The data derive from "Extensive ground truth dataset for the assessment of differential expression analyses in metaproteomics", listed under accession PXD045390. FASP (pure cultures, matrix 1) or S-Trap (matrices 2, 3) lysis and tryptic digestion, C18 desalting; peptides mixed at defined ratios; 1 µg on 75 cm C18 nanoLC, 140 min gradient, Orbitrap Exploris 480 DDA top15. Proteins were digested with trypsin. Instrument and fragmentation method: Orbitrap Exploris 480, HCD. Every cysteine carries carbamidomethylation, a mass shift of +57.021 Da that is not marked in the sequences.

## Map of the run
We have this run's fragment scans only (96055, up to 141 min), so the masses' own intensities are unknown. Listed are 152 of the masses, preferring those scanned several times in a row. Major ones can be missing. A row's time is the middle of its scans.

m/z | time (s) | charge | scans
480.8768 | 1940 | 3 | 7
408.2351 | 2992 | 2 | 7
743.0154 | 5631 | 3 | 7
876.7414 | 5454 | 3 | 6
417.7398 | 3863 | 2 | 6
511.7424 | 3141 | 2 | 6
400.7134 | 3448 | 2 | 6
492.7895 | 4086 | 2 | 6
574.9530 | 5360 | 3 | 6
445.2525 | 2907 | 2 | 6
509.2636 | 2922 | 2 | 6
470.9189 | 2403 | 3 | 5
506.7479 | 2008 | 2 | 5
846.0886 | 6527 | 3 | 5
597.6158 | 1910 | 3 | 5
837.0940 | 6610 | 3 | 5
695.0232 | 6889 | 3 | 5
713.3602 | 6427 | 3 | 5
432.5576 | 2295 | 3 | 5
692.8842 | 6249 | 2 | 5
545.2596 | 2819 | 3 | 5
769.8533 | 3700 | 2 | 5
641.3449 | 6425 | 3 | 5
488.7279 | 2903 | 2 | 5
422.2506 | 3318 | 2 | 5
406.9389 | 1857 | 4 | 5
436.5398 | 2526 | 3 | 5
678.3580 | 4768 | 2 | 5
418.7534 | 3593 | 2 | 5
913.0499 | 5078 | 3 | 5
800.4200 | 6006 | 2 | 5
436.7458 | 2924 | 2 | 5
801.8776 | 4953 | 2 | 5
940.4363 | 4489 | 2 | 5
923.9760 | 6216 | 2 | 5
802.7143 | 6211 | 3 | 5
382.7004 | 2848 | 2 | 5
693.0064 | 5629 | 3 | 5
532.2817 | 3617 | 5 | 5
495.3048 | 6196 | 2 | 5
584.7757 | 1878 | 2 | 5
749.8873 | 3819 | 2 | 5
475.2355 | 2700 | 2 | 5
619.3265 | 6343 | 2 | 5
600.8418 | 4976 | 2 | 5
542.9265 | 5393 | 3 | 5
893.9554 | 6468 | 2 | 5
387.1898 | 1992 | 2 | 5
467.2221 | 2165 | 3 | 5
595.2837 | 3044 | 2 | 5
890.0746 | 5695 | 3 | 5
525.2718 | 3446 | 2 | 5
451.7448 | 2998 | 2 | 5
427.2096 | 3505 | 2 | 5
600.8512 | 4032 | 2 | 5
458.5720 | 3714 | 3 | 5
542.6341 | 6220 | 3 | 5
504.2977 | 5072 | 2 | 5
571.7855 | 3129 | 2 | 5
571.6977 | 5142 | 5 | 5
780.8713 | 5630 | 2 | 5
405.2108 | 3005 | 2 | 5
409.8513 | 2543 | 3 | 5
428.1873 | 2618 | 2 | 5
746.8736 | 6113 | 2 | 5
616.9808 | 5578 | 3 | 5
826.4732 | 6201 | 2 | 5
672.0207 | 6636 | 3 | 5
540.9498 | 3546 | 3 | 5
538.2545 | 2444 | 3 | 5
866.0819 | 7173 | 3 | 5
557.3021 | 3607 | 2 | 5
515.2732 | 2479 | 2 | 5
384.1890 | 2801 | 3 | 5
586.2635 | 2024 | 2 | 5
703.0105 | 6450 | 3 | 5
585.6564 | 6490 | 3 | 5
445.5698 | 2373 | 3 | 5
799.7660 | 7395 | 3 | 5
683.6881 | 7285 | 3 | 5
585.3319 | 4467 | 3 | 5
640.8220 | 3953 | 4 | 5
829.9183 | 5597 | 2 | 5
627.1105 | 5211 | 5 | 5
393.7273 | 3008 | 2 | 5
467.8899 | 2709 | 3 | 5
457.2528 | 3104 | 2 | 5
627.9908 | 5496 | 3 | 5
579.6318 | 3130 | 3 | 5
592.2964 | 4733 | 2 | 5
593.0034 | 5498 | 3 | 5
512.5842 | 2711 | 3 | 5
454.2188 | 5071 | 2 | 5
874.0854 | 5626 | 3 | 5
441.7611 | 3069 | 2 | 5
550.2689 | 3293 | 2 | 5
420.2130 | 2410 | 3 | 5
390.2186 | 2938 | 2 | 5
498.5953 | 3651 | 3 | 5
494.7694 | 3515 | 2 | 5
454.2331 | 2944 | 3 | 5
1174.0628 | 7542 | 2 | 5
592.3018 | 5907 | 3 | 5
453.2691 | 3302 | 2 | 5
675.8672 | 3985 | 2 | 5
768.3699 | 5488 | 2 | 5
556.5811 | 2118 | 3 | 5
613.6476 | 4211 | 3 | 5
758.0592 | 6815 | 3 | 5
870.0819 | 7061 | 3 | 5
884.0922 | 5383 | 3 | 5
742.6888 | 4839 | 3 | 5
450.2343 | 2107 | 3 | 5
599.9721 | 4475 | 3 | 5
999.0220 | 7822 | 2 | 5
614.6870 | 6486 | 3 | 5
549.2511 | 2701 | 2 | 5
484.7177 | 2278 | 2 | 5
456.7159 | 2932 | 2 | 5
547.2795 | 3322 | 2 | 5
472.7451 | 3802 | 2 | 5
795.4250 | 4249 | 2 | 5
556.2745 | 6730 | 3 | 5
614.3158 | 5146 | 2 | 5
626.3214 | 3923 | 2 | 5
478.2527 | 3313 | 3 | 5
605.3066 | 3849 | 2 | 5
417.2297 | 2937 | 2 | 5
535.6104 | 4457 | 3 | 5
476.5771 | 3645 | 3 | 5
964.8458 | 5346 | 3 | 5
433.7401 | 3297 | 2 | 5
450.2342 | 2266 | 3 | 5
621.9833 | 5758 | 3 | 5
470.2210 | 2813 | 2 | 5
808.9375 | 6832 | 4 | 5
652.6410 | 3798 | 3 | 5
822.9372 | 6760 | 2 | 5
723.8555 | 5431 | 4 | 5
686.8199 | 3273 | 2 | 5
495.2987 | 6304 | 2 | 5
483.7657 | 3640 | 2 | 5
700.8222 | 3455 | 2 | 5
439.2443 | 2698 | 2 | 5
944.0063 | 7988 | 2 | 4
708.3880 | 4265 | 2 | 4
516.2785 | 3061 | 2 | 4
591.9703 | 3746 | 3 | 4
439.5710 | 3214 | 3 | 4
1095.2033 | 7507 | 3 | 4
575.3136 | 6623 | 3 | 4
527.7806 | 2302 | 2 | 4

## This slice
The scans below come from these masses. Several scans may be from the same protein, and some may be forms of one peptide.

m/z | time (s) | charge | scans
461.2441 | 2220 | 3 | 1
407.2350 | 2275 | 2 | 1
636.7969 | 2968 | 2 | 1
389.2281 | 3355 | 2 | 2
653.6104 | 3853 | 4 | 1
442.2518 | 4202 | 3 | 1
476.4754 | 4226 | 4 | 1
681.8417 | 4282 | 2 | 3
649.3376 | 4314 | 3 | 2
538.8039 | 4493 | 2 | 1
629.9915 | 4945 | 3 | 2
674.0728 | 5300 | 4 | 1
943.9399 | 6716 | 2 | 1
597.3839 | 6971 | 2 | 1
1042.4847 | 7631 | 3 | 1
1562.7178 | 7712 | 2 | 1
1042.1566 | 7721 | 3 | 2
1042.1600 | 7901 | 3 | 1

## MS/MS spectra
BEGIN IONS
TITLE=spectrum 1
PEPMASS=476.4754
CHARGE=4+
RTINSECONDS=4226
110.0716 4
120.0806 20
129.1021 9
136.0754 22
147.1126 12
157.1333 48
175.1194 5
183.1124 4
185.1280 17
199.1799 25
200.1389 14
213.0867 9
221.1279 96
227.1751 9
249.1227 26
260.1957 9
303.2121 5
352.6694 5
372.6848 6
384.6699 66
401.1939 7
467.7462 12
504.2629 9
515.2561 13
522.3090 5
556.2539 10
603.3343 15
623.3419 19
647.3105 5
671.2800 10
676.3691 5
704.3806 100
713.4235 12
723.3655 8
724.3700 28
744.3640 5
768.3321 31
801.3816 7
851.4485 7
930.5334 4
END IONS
Explained peaks:
* 175.12 = y1
* 303.21 = y2
* 647.31 = y5
* 744.36 = y6
* 372.68 = y6²⁺
* 801.38 = y7
* 401.19 = y7²⁺
* 515.26 = y4-NH3
* 200.14 = a2
* 110.07 = imm. H
* 136.08 = imm. Y
Interpretation: NLMDHIDVYGPDNDKR via the M+1 peak (good); else N[Deamidated]LMDHIDVYGPDNDKR (speculative)
The extra dalton could be deamidation or an isotope peak.
From: Glutamine synthetase (glnII, Q1MDE0, Rhizobium johnstonii)

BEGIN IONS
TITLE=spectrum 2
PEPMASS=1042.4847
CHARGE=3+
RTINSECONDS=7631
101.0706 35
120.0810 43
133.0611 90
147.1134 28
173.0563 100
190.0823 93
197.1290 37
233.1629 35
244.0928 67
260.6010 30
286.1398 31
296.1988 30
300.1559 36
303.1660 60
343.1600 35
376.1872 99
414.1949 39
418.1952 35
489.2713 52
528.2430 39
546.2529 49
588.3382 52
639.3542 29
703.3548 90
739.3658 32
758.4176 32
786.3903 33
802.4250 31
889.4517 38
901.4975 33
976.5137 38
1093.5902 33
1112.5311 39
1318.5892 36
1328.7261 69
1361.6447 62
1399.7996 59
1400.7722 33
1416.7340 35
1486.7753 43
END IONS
Explained peaks:
* 133.06 = y1
* 190.08 = y2
* 303.17 = y3
* 418.20 = y4
* 546.25 = y5
* 1318.59 = y13
* 376.19 = b3
* 489.27 = b4
* 588.34 = b5
* 173.06 = y2-NH3
* 286.14 = y3-NH3
* 528.24 = y5-H2O
* 233.16 = a2
* 244.09 = int(QD)
* 343.16 = int(VQD)
* 101.07 = imm. Q
* 120.08 = imm. F
Interpretation: FLDIVN[Deamidated]SVSSTVSGVADDANDTSNAVQDLGN (tentative); else FLDIVNSVSSTVSGVADDANDTSN[Deamidated]AVQDLGN (speculative); else FLDIVNSVSSTVSGVADDAN[Deamidated]DTSNAVQDLGN (speculative)
Positional isomers that this scan does not fully resolve.
From: Capsule polysaccharide export protein (pssN, Q1MD26, Rhizobium johnstonii), if the peptide is right

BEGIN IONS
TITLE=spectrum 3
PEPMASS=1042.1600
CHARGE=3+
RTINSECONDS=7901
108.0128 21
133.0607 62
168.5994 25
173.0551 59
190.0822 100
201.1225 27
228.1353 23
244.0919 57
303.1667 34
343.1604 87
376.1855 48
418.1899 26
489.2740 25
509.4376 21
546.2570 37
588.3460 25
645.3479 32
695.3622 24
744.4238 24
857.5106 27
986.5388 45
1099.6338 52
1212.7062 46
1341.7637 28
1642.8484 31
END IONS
Explained peaks:
* 133.06 = y1
* 190.08 = y2
* 303.17 = y3
* 418.19 = y4
* 546.26 = y5
* 376.19 = b3
* 489.27 = b4
* 588.35 = b5
* 173.06 = y2-NH3
* 201.12 = int(TV)
* 228.14 = int(VQ)
* 244.09 = int(QD)
Interpretation: FLDIVNSVSSTVSGVADDANDTSNAVQDLGN (good)
From: Capsule polysaccharide export protein (pssN, Q1MD26, Rhizobium johnstonii)
Likely co-fragmented peptide: VDQVDDAELLELVELEVR, 2+, precursor 1042.54. Ions: b3 343.16, y6 744.42, y7 857.51, y9 1099.63, y11 1341.76, y14 1642.85

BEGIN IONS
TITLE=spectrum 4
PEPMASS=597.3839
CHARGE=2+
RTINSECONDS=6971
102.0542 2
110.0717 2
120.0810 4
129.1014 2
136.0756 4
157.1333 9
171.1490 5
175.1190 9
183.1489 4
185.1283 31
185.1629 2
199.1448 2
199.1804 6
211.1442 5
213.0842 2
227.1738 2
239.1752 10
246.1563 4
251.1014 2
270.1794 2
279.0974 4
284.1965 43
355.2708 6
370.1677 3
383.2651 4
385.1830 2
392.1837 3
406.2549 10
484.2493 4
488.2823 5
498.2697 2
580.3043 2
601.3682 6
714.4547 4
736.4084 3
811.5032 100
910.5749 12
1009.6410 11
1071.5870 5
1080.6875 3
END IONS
Explained peaks:
* 175.12 = y1
* 246.16 = y2
* 488.28 = y4
* 601.37 = y5
* 714.45 = y6
* 811.50 = y7
* 406.25 = y7²⁺
* 910.57 = y8
* 1009.64 = y9
* 1080.69 = y10
* 185.13 = b2
* 284.20 = b3
* 383.27 = b4
* 157.13 = a2
* 355.27 = a4
* 171.15 = int(VV-CO)
* 183.15 = int(PL-CO)
* 199.14 = int(VV)
* 199.18 = int(LI-CO)
* 211.14 = int(PL)
* 227.17 = int(LI)
* 270.18 = int(AVV)
* 102.05 = imm. E
Interpretation: LAVVPLILEAR (firm)
From: Ferritin-like domain-containing protein (RL2592, Q1MG43, Rhizobium johnstonii)

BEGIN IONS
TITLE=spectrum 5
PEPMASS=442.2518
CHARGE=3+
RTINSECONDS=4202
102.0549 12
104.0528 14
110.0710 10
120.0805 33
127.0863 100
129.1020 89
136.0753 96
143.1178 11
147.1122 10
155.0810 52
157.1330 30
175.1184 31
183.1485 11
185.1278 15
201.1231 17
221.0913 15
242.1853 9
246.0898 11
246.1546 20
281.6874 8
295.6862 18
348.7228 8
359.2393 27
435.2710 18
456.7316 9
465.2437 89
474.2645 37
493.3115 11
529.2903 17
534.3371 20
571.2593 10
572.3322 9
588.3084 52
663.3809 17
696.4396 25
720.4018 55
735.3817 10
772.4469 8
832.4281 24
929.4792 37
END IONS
Explained peaks:
* 175.12 = y1
* 246.15 = y2
* 359.24 = y3
* 474.26 = y4
* 588.31 = y5
* 735.38 = y6
* 832.43 = y7
* 929.48 = y8
* 465.24 = y8²⁺
* 529.29 = y9²⁺
* 155.08 = b2
* 493.31 = b5
* 295.69 = b6²⁺
* 456.73 = y8-NH3²⁺
* 720.40 = b7-NH3
* 127.09 = a2
* 157.13 = int(LA-CO)
* 185.13 = int(LA)
* 242.19 = int(LK)
* 120.08 = imm. F
Interpretation: GPLKPPFNDLAR (firm)
From: Ferritin-like domain-containing protein (RL2592, Q1MG43, Rhizobium johnstonii)

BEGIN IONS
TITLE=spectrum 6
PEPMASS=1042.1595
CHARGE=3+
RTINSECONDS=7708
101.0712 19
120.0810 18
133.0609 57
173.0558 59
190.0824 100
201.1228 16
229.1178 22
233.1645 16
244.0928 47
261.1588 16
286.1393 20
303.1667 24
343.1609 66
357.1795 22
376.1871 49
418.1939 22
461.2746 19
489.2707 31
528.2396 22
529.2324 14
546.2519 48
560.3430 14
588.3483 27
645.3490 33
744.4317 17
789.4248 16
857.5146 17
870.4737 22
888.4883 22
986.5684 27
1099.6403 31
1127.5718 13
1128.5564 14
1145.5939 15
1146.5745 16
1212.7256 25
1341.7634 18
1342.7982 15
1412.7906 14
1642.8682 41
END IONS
Same precursor as scan 3, but 3 min earlier. Shared peaks include that scan's b3, b4, y1, y2, y3, y4 and y5.
Explained peaks:
* 133.06 = y1
* 190.08 = y2
* 303.17 = y3
* 418.19 = y4
* 546.25 = y5
* 261.16 = b2
* 376.19 = b3
* 489.27 = b4
* 888.49 = b8
* 173.06 = y2-NH3
* 286.14 = y3-NH3
* 528.24 = y5-H2O
* 870.47 = b8-H2O
* 1145.59 = b11-H2O
* 1146.57 = b11-NH3
* 233.16 = a2
* 461.27 = a4
* 201.12 = int(TV)
* 229.12 = int(LD)
* 244.09 = int(QD)
* 357.18 = int(QDL)
* 101.07 = imm. Q
* 120.08 = imm. F
Interpretation: FLDIVNSVSSTVSGVADDANDTSNAVQDLGN (good)
From: Capsule polysaccharide export protein (pssN, Q1MD26, Rhizobium johnstonii)
Likely co-fragmented peptide: VDQVDDAELLELVELEVR, 2+, precursor 1042.54. Ions: b3 343.16, y7 857.51, y9 1099.64, y10 1212.73, y11 1341.76

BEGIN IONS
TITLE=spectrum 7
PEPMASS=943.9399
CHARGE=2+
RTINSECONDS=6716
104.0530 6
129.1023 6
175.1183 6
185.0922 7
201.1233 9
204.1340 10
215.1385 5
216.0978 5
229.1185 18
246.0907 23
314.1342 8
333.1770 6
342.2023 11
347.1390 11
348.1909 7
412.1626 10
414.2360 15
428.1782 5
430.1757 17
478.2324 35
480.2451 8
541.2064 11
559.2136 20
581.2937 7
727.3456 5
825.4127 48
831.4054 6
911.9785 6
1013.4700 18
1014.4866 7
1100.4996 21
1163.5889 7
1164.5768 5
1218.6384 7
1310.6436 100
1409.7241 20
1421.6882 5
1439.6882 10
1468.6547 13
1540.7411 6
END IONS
Explained peaks:
* 204.13 = y2
* 333.18 = y3
* 480.25 = y4
* 581.29 = y5
* 825.41 = y7
* 1013.47 = y9
* 1100.50 = y10
* 1310.64 = y12
* 1439.69 = y13
* 1540.74 = y14
* 246.09 = b2
* 347.14 = b3
* 129.10 = y1-H2O
* 1421.69 = y13-H2O
* 430.18 = b4-H2O
* 559.21 = b5-H2O
* 201.12 = int(LS)
* 216.10 = int(NT)
* 104.05 = imm. M
Interpretation: MNTTEPLSGMPFTFEGK (firm)
From: histidine kinase (GGI64_003060, A0A7Z0E016, Rhizobium leguminosarum)

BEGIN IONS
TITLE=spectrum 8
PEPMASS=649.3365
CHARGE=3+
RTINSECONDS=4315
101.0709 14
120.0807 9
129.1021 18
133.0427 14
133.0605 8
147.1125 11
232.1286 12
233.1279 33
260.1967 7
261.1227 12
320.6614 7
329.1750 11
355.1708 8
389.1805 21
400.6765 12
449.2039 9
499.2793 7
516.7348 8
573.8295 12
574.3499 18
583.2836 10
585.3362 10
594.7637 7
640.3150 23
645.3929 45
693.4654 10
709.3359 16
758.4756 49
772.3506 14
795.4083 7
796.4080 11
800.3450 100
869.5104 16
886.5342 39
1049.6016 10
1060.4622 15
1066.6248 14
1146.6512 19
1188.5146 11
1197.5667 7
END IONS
Explained peaks:
* 147.11 = y1
* 260.20 = y2
* 574.35 = y5
* 645.39 = y6
* 758.48 = y7
* 886.53 = y8
* 1049.60 = y9
* 1146.65 = y10
* 573.83 = y10²⁺
* 640.32 = b6
* 320.66 = b6²⁺
* 800.35 = b7
* 400.68 = b7²⁺
* 449.20 = b8²⁺
* 1060.46 = b9
* 1188.51 = b10
* 594.76 = b10²⁺
* 129.10 = y1-H2O
* 869.51 = y8-NH3
* 772.35 = a7
* 233.13 = int(PY-CO)
* 261.12 = int(PY)
* 389.18 = int(PYQ)
* 101.07 = imm. Q
* 133.04 = imm. C(cam)
Interpretation: RPNSQGCPYQIASQVLK (firm)
From: Glutamine synthetase (glnII, Q1MDE0, Rhizobium johnstonii)

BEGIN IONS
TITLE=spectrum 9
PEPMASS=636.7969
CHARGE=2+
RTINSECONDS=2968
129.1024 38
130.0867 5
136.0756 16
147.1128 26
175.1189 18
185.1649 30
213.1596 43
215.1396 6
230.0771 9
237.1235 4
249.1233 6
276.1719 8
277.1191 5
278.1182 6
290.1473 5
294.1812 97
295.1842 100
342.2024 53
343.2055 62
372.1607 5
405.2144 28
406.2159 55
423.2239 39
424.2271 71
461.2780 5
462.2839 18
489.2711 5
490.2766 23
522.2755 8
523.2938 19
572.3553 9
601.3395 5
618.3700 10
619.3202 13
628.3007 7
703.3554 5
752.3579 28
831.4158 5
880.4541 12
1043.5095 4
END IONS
Explained peaks:
* 175.12 = y1
* 290.15 = y2
* 752.36 = y6
* 880.45 = y7
* 1043.51 = y8
* 230.08 = b2
* 136.08 = imm. Y
Interpretation: NDYKGYLEDR (good)
From: Glutamine synthetase (glnII, Q1MDE0, Rhizobium johnstonii)

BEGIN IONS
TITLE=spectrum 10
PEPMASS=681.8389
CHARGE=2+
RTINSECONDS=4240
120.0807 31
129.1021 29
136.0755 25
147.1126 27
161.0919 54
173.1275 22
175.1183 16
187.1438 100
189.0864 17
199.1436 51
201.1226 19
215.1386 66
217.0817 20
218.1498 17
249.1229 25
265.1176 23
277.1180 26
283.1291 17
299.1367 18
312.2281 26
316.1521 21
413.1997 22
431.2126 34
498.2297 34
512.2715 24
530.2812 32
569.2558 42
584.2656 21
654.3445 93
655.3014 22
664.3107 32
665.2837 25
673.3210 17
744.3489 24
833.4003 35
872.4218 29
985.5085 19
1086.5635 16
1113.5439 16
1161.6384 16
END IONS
Explained peaks:
* 161.09 = y2
* 833.40 = y10
* 215.14 = b2
* 431.21 = b4
* 530.28 = b5
* 413.20 = b4-H2O
* 512.27 = b5-H2O
* 1113.54 = b12-H2O
* 187.14 = a2
* 673.32 = p-NH3²⁺
* 316.15 = int(SEV)
Interpretation: TISEVPTASSASAAA (good)
From: Glutamine synthetase (glnII, Q1MDE0, Rhizobium johnstonii)

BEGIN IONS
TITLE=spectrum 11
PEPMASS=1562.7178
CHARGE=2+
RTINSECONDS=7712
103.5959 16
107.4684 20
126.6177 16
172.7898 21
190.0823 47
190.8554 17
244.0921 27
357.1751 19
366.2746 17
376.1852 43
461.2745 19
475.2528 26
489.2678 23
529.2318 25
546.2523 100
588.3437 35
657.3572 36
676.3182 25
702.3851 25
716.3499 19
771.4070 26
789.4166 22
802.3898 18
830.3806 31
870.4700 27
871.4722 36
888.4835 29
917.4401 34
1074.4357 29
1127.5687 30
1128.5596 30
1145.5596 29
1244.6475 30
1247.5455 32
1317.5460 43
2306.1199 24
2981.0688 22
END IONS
Same neutral mass as scan 6, in a different charge state and at about the same time. Recurring here: scan 6's b3, b4, b8, y2 and y5.
Explained peaks:
* 190.08 = y2
* 546.25 = y5
* 716.35 = y7
* 917.44 = y9
* 1247.55 = y12
* 376.19 = b3
* 489.27 = b4
* 588.34 = b5
* 702.39 = b6
* 789.42 = b7
* 888.48 = b8
* 529.23 = y5-NH3
* 771.41 = b7-H2O
* 870.47 = b8-H2O
* 871.47 = b8-NH3
* 1244.65 = b12-H2O
* 461.27 = a4
* 244.09 = int(QD)
* 357.18 = int(QDL)
Interpretation: FLDIVNSVSSTVSGVADDANDTSNAVQDLGN (good)
From: Capsule polysaccharide export protein (pssN, Q1MD26, Rhizobium johnstonii)

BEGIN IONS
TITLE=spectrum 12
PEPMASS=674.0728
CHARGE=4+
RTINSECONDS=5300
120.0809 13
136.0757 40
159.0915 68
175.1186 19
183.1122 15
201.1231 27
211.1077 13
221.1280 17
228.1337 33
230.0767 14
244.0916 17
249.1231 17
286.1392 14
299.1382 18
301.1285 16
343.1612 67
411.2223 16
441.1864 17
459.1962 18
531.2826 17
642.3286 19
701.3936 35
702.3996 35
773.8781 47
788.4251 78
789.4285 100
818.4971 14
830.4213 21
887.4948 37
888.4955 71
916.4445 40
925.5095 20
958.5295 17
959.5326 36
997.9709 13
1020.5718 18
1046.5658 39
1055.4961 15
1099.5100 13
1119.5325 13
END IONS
Explained peaks:
* 175.12 = y1
* 642.33 = y6
* 773.88 = y14²⁺
* 830.42 = y15²⁺
* 916.44 = y17²⁺
* 997.97 = y18²⁺
* 1055.50 = y19²⁺
* 228.13 = b2
* 343.16 = b3
* 211.11 = b2-NH3
* 244.09 = int(GAD)
* 286.14 = int(DLG)
* 136.08 = imm. Y
* 159.09 = imm. W
Interpretation: LNDLGADYGDLPAHDGLWQAAHSTR (good)
From: Ferritin-like domain-containing protein (RL2592, Q1MG43, Rhizobium johnstonii)
Likely co-fragmented peptide: GGWSAVSGLDAAVR, 2+, precursor 673.35. Ions: b3 301.13, b5 459.20, y7 701.39, y8 788.43, y9 887.49, y10 958.53

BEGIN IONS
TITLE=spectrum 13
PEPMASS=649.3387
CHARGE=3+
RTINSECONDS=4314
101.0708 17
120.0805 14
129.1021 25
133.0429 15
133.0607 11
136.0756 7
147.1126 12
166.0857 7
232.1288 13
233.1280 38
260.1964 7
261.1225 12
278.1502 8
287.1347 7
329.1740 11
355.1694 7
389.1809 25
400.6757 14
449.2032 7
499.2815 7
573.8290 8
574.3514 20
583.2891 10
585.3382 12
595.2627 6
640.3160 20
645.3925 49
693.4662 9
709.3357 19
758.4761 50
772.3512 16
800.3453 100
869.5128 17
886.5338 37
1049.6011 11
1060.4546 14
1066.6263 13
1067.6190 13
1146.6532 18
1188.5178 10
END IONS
The same precursor as scan 8 and at about the same time. Shared peaks include that scan's y2, y5, y6, y7, y8, y9, y10 and y10²⁺.
Explained peaks:
* 147.11 = y1
* 260.20 = y2
* 574.35 = y5
* 645.39 = y6
* 758.48 = y7
* 886.53 = y8
* 1049.60 = y9
* 1146.65 = y10
* 573.83 = y10²⁺
* 583.29 = b5
* 640.32 = b6
* 800.35 = b7
* 400.68 = b7²⁺
* 449.20 = b8²⁺
* 1060.45 = b9
* 1188.52 = b10
* 129.10 = y1-H2O
* 869.51 = y8-NH3
* 772.35 = a7
* 233.13 = int(PY-CO)
* 261.12 = int(PY)
* 287.13 = int(ASQ)
* 389.18 = int(PYQ)
* 101.07 = imm. Q
* 133.04 = imm. C(cam)
* 136.08 = imm. Y
Interpretation: RPNSQGCPYQIASQVLK (firm)
From: Glutamine synthetase (glnII, Q1MDE0, Rhizobium johnstonii)

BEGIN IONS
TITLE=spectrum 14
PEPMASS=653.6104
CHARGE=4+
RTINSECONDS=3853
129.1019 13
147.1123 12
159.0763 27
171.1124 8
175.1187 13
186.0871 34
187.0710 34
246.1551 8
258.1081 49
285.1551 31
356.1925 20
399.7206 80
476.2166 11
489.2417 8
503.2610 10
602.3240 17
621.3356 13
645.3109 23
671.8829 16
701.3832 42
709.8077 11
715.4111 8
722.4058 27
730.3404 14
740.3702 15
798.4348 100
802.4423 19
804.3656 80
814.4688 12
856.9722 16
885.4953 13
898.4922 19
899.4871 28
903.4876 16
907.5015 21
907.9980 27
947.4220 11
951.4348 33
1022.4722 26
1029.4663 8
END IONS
Explained peaks:
* 147.11 = y1
* 701.38 = y6
* 798.43 = y7
* 399.72 = y7²⁺
* 899.49 = y8
* 187.07 = b2
* 258.11 = b3
* 856.97 = b16²⁺
* 907.50 = b17²⁺
* 129.10 = y1-H2O
* 898.49 = b17-H2O²⁺
* 159.08 = a2
* 908.00 = b17²⁺ M+1
Interpretation: DAALPDRPGRPEKPVLTPPTQVEK (good)
From: Ferritin-like domain-containing protein (RL2592, Q1MG43, Rhizobium johnstonii)
Likely co-fragmented peptide: AGEM[Oxidation]TSILQDAR, 2+, precursor 654.31. Ions: y1 175.12, y2 246.16, y4 489.24, y5 602.32, y6 715.41, y7 802.44, y8 903.49

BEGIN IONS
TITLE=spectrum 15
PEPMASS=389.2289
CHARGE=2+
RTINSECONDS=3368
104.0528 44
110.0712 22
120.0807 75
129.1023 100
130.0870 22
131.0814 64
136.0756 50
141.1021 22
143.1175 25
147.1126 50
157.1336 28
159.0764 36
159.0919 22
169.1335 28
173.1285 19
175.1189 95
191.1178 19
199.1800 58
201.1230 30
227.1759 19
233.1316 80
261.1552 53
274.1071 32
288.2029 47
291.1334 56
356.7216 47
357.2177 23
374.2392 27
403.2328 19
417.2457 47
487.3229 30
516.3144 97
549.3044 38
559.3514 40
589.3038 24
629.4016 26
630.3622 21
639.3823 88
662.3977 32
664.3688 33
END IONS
Explained peaks:
* 147.11 = y1
* 664.37 = y6
* 516.31 = b5
* 129.10 = y1-H2O
* 130.09 = y1-NH3
* 143.12 = a2
* 120.08 = imm. F
Interpretation: LGVVFDK (speculative)
From: Uncharacterized protein (CHLRE_06g300150v5, A0A2K3DQX3, Chlamydomonas reinhardtii), if the peptide is right

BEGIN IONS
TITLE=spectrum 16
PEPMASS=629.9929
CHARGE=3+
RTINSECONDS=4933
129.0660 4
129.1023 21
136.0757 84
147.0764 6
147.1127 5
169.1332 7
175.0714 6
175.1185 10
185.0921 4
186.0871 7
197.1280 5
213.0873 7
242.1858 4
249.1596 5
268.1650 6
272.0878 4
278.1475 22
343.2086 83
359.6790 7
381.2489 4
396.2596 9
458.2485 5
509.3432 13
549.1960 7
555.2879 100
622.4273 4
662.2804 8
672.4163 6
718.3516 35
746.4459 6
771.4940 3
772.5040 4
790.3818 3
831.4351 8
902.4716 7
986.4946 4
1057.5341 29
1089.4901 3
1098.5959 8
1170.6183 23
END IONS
Explained peaks:
* 175.12 = y1
* 343.21 = y3
* 555.29 = y5
* 278.15 = y5²⁺
* 718.35 = y6
* 359.68 = y6²⁺
* 831.44 = y7
* 902.47 = y8
* 1098.60 = y10
* 175.07 = b2
* 549.20 = b5
* 662.28 = b6
* 790.38 = b7
* 986.49 = b9
* 1057.53 = b10
* 1170.62 = b11
* 272.09 = b3-H2O
* 147.08 = a2
* 169.13 = int(PV-CO)
* 185.09 = int(PD-CO)
* 197.13 = int(PV)
* 213.09 = int(PD)
* 242.19 = int(LK)
* 268.17 = int(PVA)
* 381.25 = int(PVAI)
* 396.26 = int(KPVA)
* 136.08 = imm. Y
Interpretation: SSDCVLKPVAIYPDPAR (firm)
From: Glutamine synthetase (glnII, Q1MDE0, Rhizobium johnstonii)

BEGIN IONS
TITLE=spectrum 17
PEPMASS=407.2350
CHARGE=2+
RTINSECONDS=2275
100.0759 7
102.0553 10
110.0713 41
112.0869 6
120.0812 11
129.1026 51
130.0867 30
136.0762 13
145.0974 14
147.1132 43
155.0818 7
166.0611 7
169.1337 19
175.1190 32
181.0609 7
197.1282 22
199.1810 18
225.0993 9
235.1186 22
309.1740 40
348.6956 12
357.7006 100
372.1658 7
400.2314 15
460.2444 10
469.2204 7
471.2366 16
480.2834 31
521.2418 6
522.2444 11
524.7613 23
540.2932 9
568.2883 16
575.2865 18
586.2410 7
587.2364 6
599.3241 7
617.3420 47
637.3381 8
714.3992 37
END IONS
Explained peaks:
* 147.11 = y1
* 480.28 = y4
* 617.34 = y5
* 309.17 = y5²⁺
* 714.40 = y6
* 357.70 = y6²⁺
* 197.13 = b2
* 568.29 = b5
* 129.10 = y1-H2O
* 130.09 = y1-NH3
* 348.70 = y6-H2O²⁺
* 169.13 = a2
* 540.29 = a5
* 225.10 = int(HS)
* 235.12 = int(PH)
* 372.17 = int(HSF)
* 469.22 = int(PHSF)
* 471.24 = int(HSFV)
* 110.07 = imm. H
* 120.08 = imm. F
Interpretation: VPHSFVK (firm)
From: Glutamine synthetase (glnII, Q1MDE0, Rhizobium johnstonii)

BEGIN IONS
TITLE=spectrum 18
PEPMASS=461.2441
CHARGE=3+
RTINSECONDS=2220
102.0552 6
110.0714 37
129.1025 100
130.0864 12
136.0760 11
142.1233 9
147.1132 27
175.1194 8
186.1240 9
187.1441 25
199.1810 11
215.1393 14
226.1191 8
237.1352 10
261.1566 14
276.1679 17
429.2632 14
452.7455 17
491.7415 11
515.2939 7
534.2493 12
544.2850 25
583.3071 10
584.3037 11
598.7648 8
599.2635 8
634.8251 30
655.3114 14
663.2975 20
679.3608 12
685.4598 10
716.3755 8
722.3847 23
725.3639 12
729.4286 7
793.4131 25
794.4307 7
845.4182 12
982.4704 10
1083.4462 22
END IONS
Explained peaks:
* 147.11 = y1
* 261.16 = y2
* 544.29 = y4
* 716.38 = y6
* 845.42 = y7
* 982.47 = y8
* 491.74 = y8²⁺
* 584.30 = y10²⁺
* 634.83 = y11²⁺
* 215.14 = b2
* 129.10 = y1-H2O
* 130.09 = y1-NH3
* 187.14 = a2
* 102.06 = imm. E
* 110.07 = imm. H
Interpretation: LTGKHETAPWNK (firm)
From: Glutamine synthetase (glnII, Q1MDE0, Rhizobium johnstonii)

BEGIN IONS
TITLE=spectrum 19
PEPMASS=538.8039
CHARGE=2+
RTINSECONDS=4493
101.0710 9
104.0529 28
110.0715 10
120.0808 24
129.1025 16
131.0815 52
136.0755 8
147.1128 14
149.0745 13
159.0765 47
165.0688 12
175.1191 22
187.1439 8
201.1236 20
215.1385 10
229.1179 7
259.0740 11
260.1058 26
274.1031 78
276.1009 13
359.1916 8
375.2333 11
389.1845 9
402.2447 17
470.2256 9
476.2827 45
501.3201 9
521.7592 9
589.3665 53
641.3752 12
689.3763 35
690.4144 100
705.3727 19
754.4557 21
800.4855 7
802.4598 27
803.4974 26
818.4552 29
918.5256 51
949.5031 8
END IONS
Explained peaks:
* 175.12 = y1
* 375.23 = y3
* 476.28 = y4
* 589.37 = y5
* 690.41 = y6
* 803.50 = y7
* 918.53 = y8
* 159.08 = b2
* 274.10 = b3
* 470.23 = b5-H2O
* 131.08 = a2
* 187.14 = int(LT-CO)
* 201.12 = int(SL)
* 215.14 = int(LT)
* 229.12 = int(DL)
Interpretation: TGDLTITSLR (fair); else SADLTITSLR (speculative)
Different peptides fit this precursor.

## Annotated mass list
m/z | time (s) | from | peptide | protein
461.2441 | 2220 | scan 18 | LTGKHETAPWNK | glnII
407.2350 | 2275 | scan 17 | VPHSFVK | glnII
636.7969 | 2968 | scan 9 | NDYKGYLEDR | glnII
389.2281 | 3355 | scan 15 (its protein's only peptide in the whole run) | LGVVFDK (only a guess) | Uncharacterized protein (A0A2K3DQX3), if the peptide is right (rests on one peptide)
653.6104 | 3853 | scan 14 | DAALPDRPGRPEKPVLTPPTQVEK | Ferritin-like domain-containing protein (Q1MG43)
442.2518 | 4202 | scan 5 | GPLKPPFNDLAR | Ferritin-like domain-containing protein (Q1MG43)
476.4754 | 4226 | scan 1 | NLMDHIDVYGPDNDKR via the M+1 peak | glnII
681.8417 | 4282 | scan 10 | TISEVPTASSASAAA | glnII
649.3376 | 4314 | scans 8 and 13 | RPNSQGCPYQIASQVLK | glnII
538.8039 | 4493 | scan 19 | TGDLTITSLR (uncertain) | -
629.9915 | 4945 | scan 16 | SSDCVLKPVAIYPDPAR | glnII
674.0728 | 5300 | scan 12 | LNDLGADYGDLPAHDGLWQAAHSTR | Ferritin-like domain-containing protein (Q1MG43)
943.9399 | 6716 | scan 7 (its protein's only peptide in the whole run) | MNTTEPLSGMPFTFEGK | histidine kinase (A0A7Z0E016) (rests on one peptide)
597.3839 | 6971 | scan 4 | LAVVPLILEAR | Ferritin-like domain-containing protein (Q1MG43)
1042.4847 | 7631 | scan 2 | FLDIVN[Deamidated]SVSSTVSGVADDANDTSNAVQDLGN (uncertain) | pssN, if the peptide is right
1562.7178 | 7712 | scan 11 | FLDIVNSVSSTVSGVADDANDTSNAVQDLGN | pssN
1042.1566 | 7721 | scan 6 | FLDIVNSVSSTVSGVADDANDTSNAVQDLGN | pssN
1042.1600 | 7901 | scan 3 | FLDIVNSVSSTVSGVADDANDTSNAVQDLGN | pssN

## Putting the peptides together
- Scans 1, 8, 9, 10, 13, 16, 17 and 18: 7 peptides of Glutamine synthetase (glnII, Q1MDE0, Rhizobium johnstonii). These scans cover residues 55-71, 257-284 and 298-346 of its 346 residues.
- Scans 4, 5, 12 and 14: 4 peptides of Ferritin-like domain-containing protein (RL2592, Q1MG43, Rhizobium johnstonii). These scans cover residues 49-72, 137-161, 168-178 and 245-256 of its 275 residues.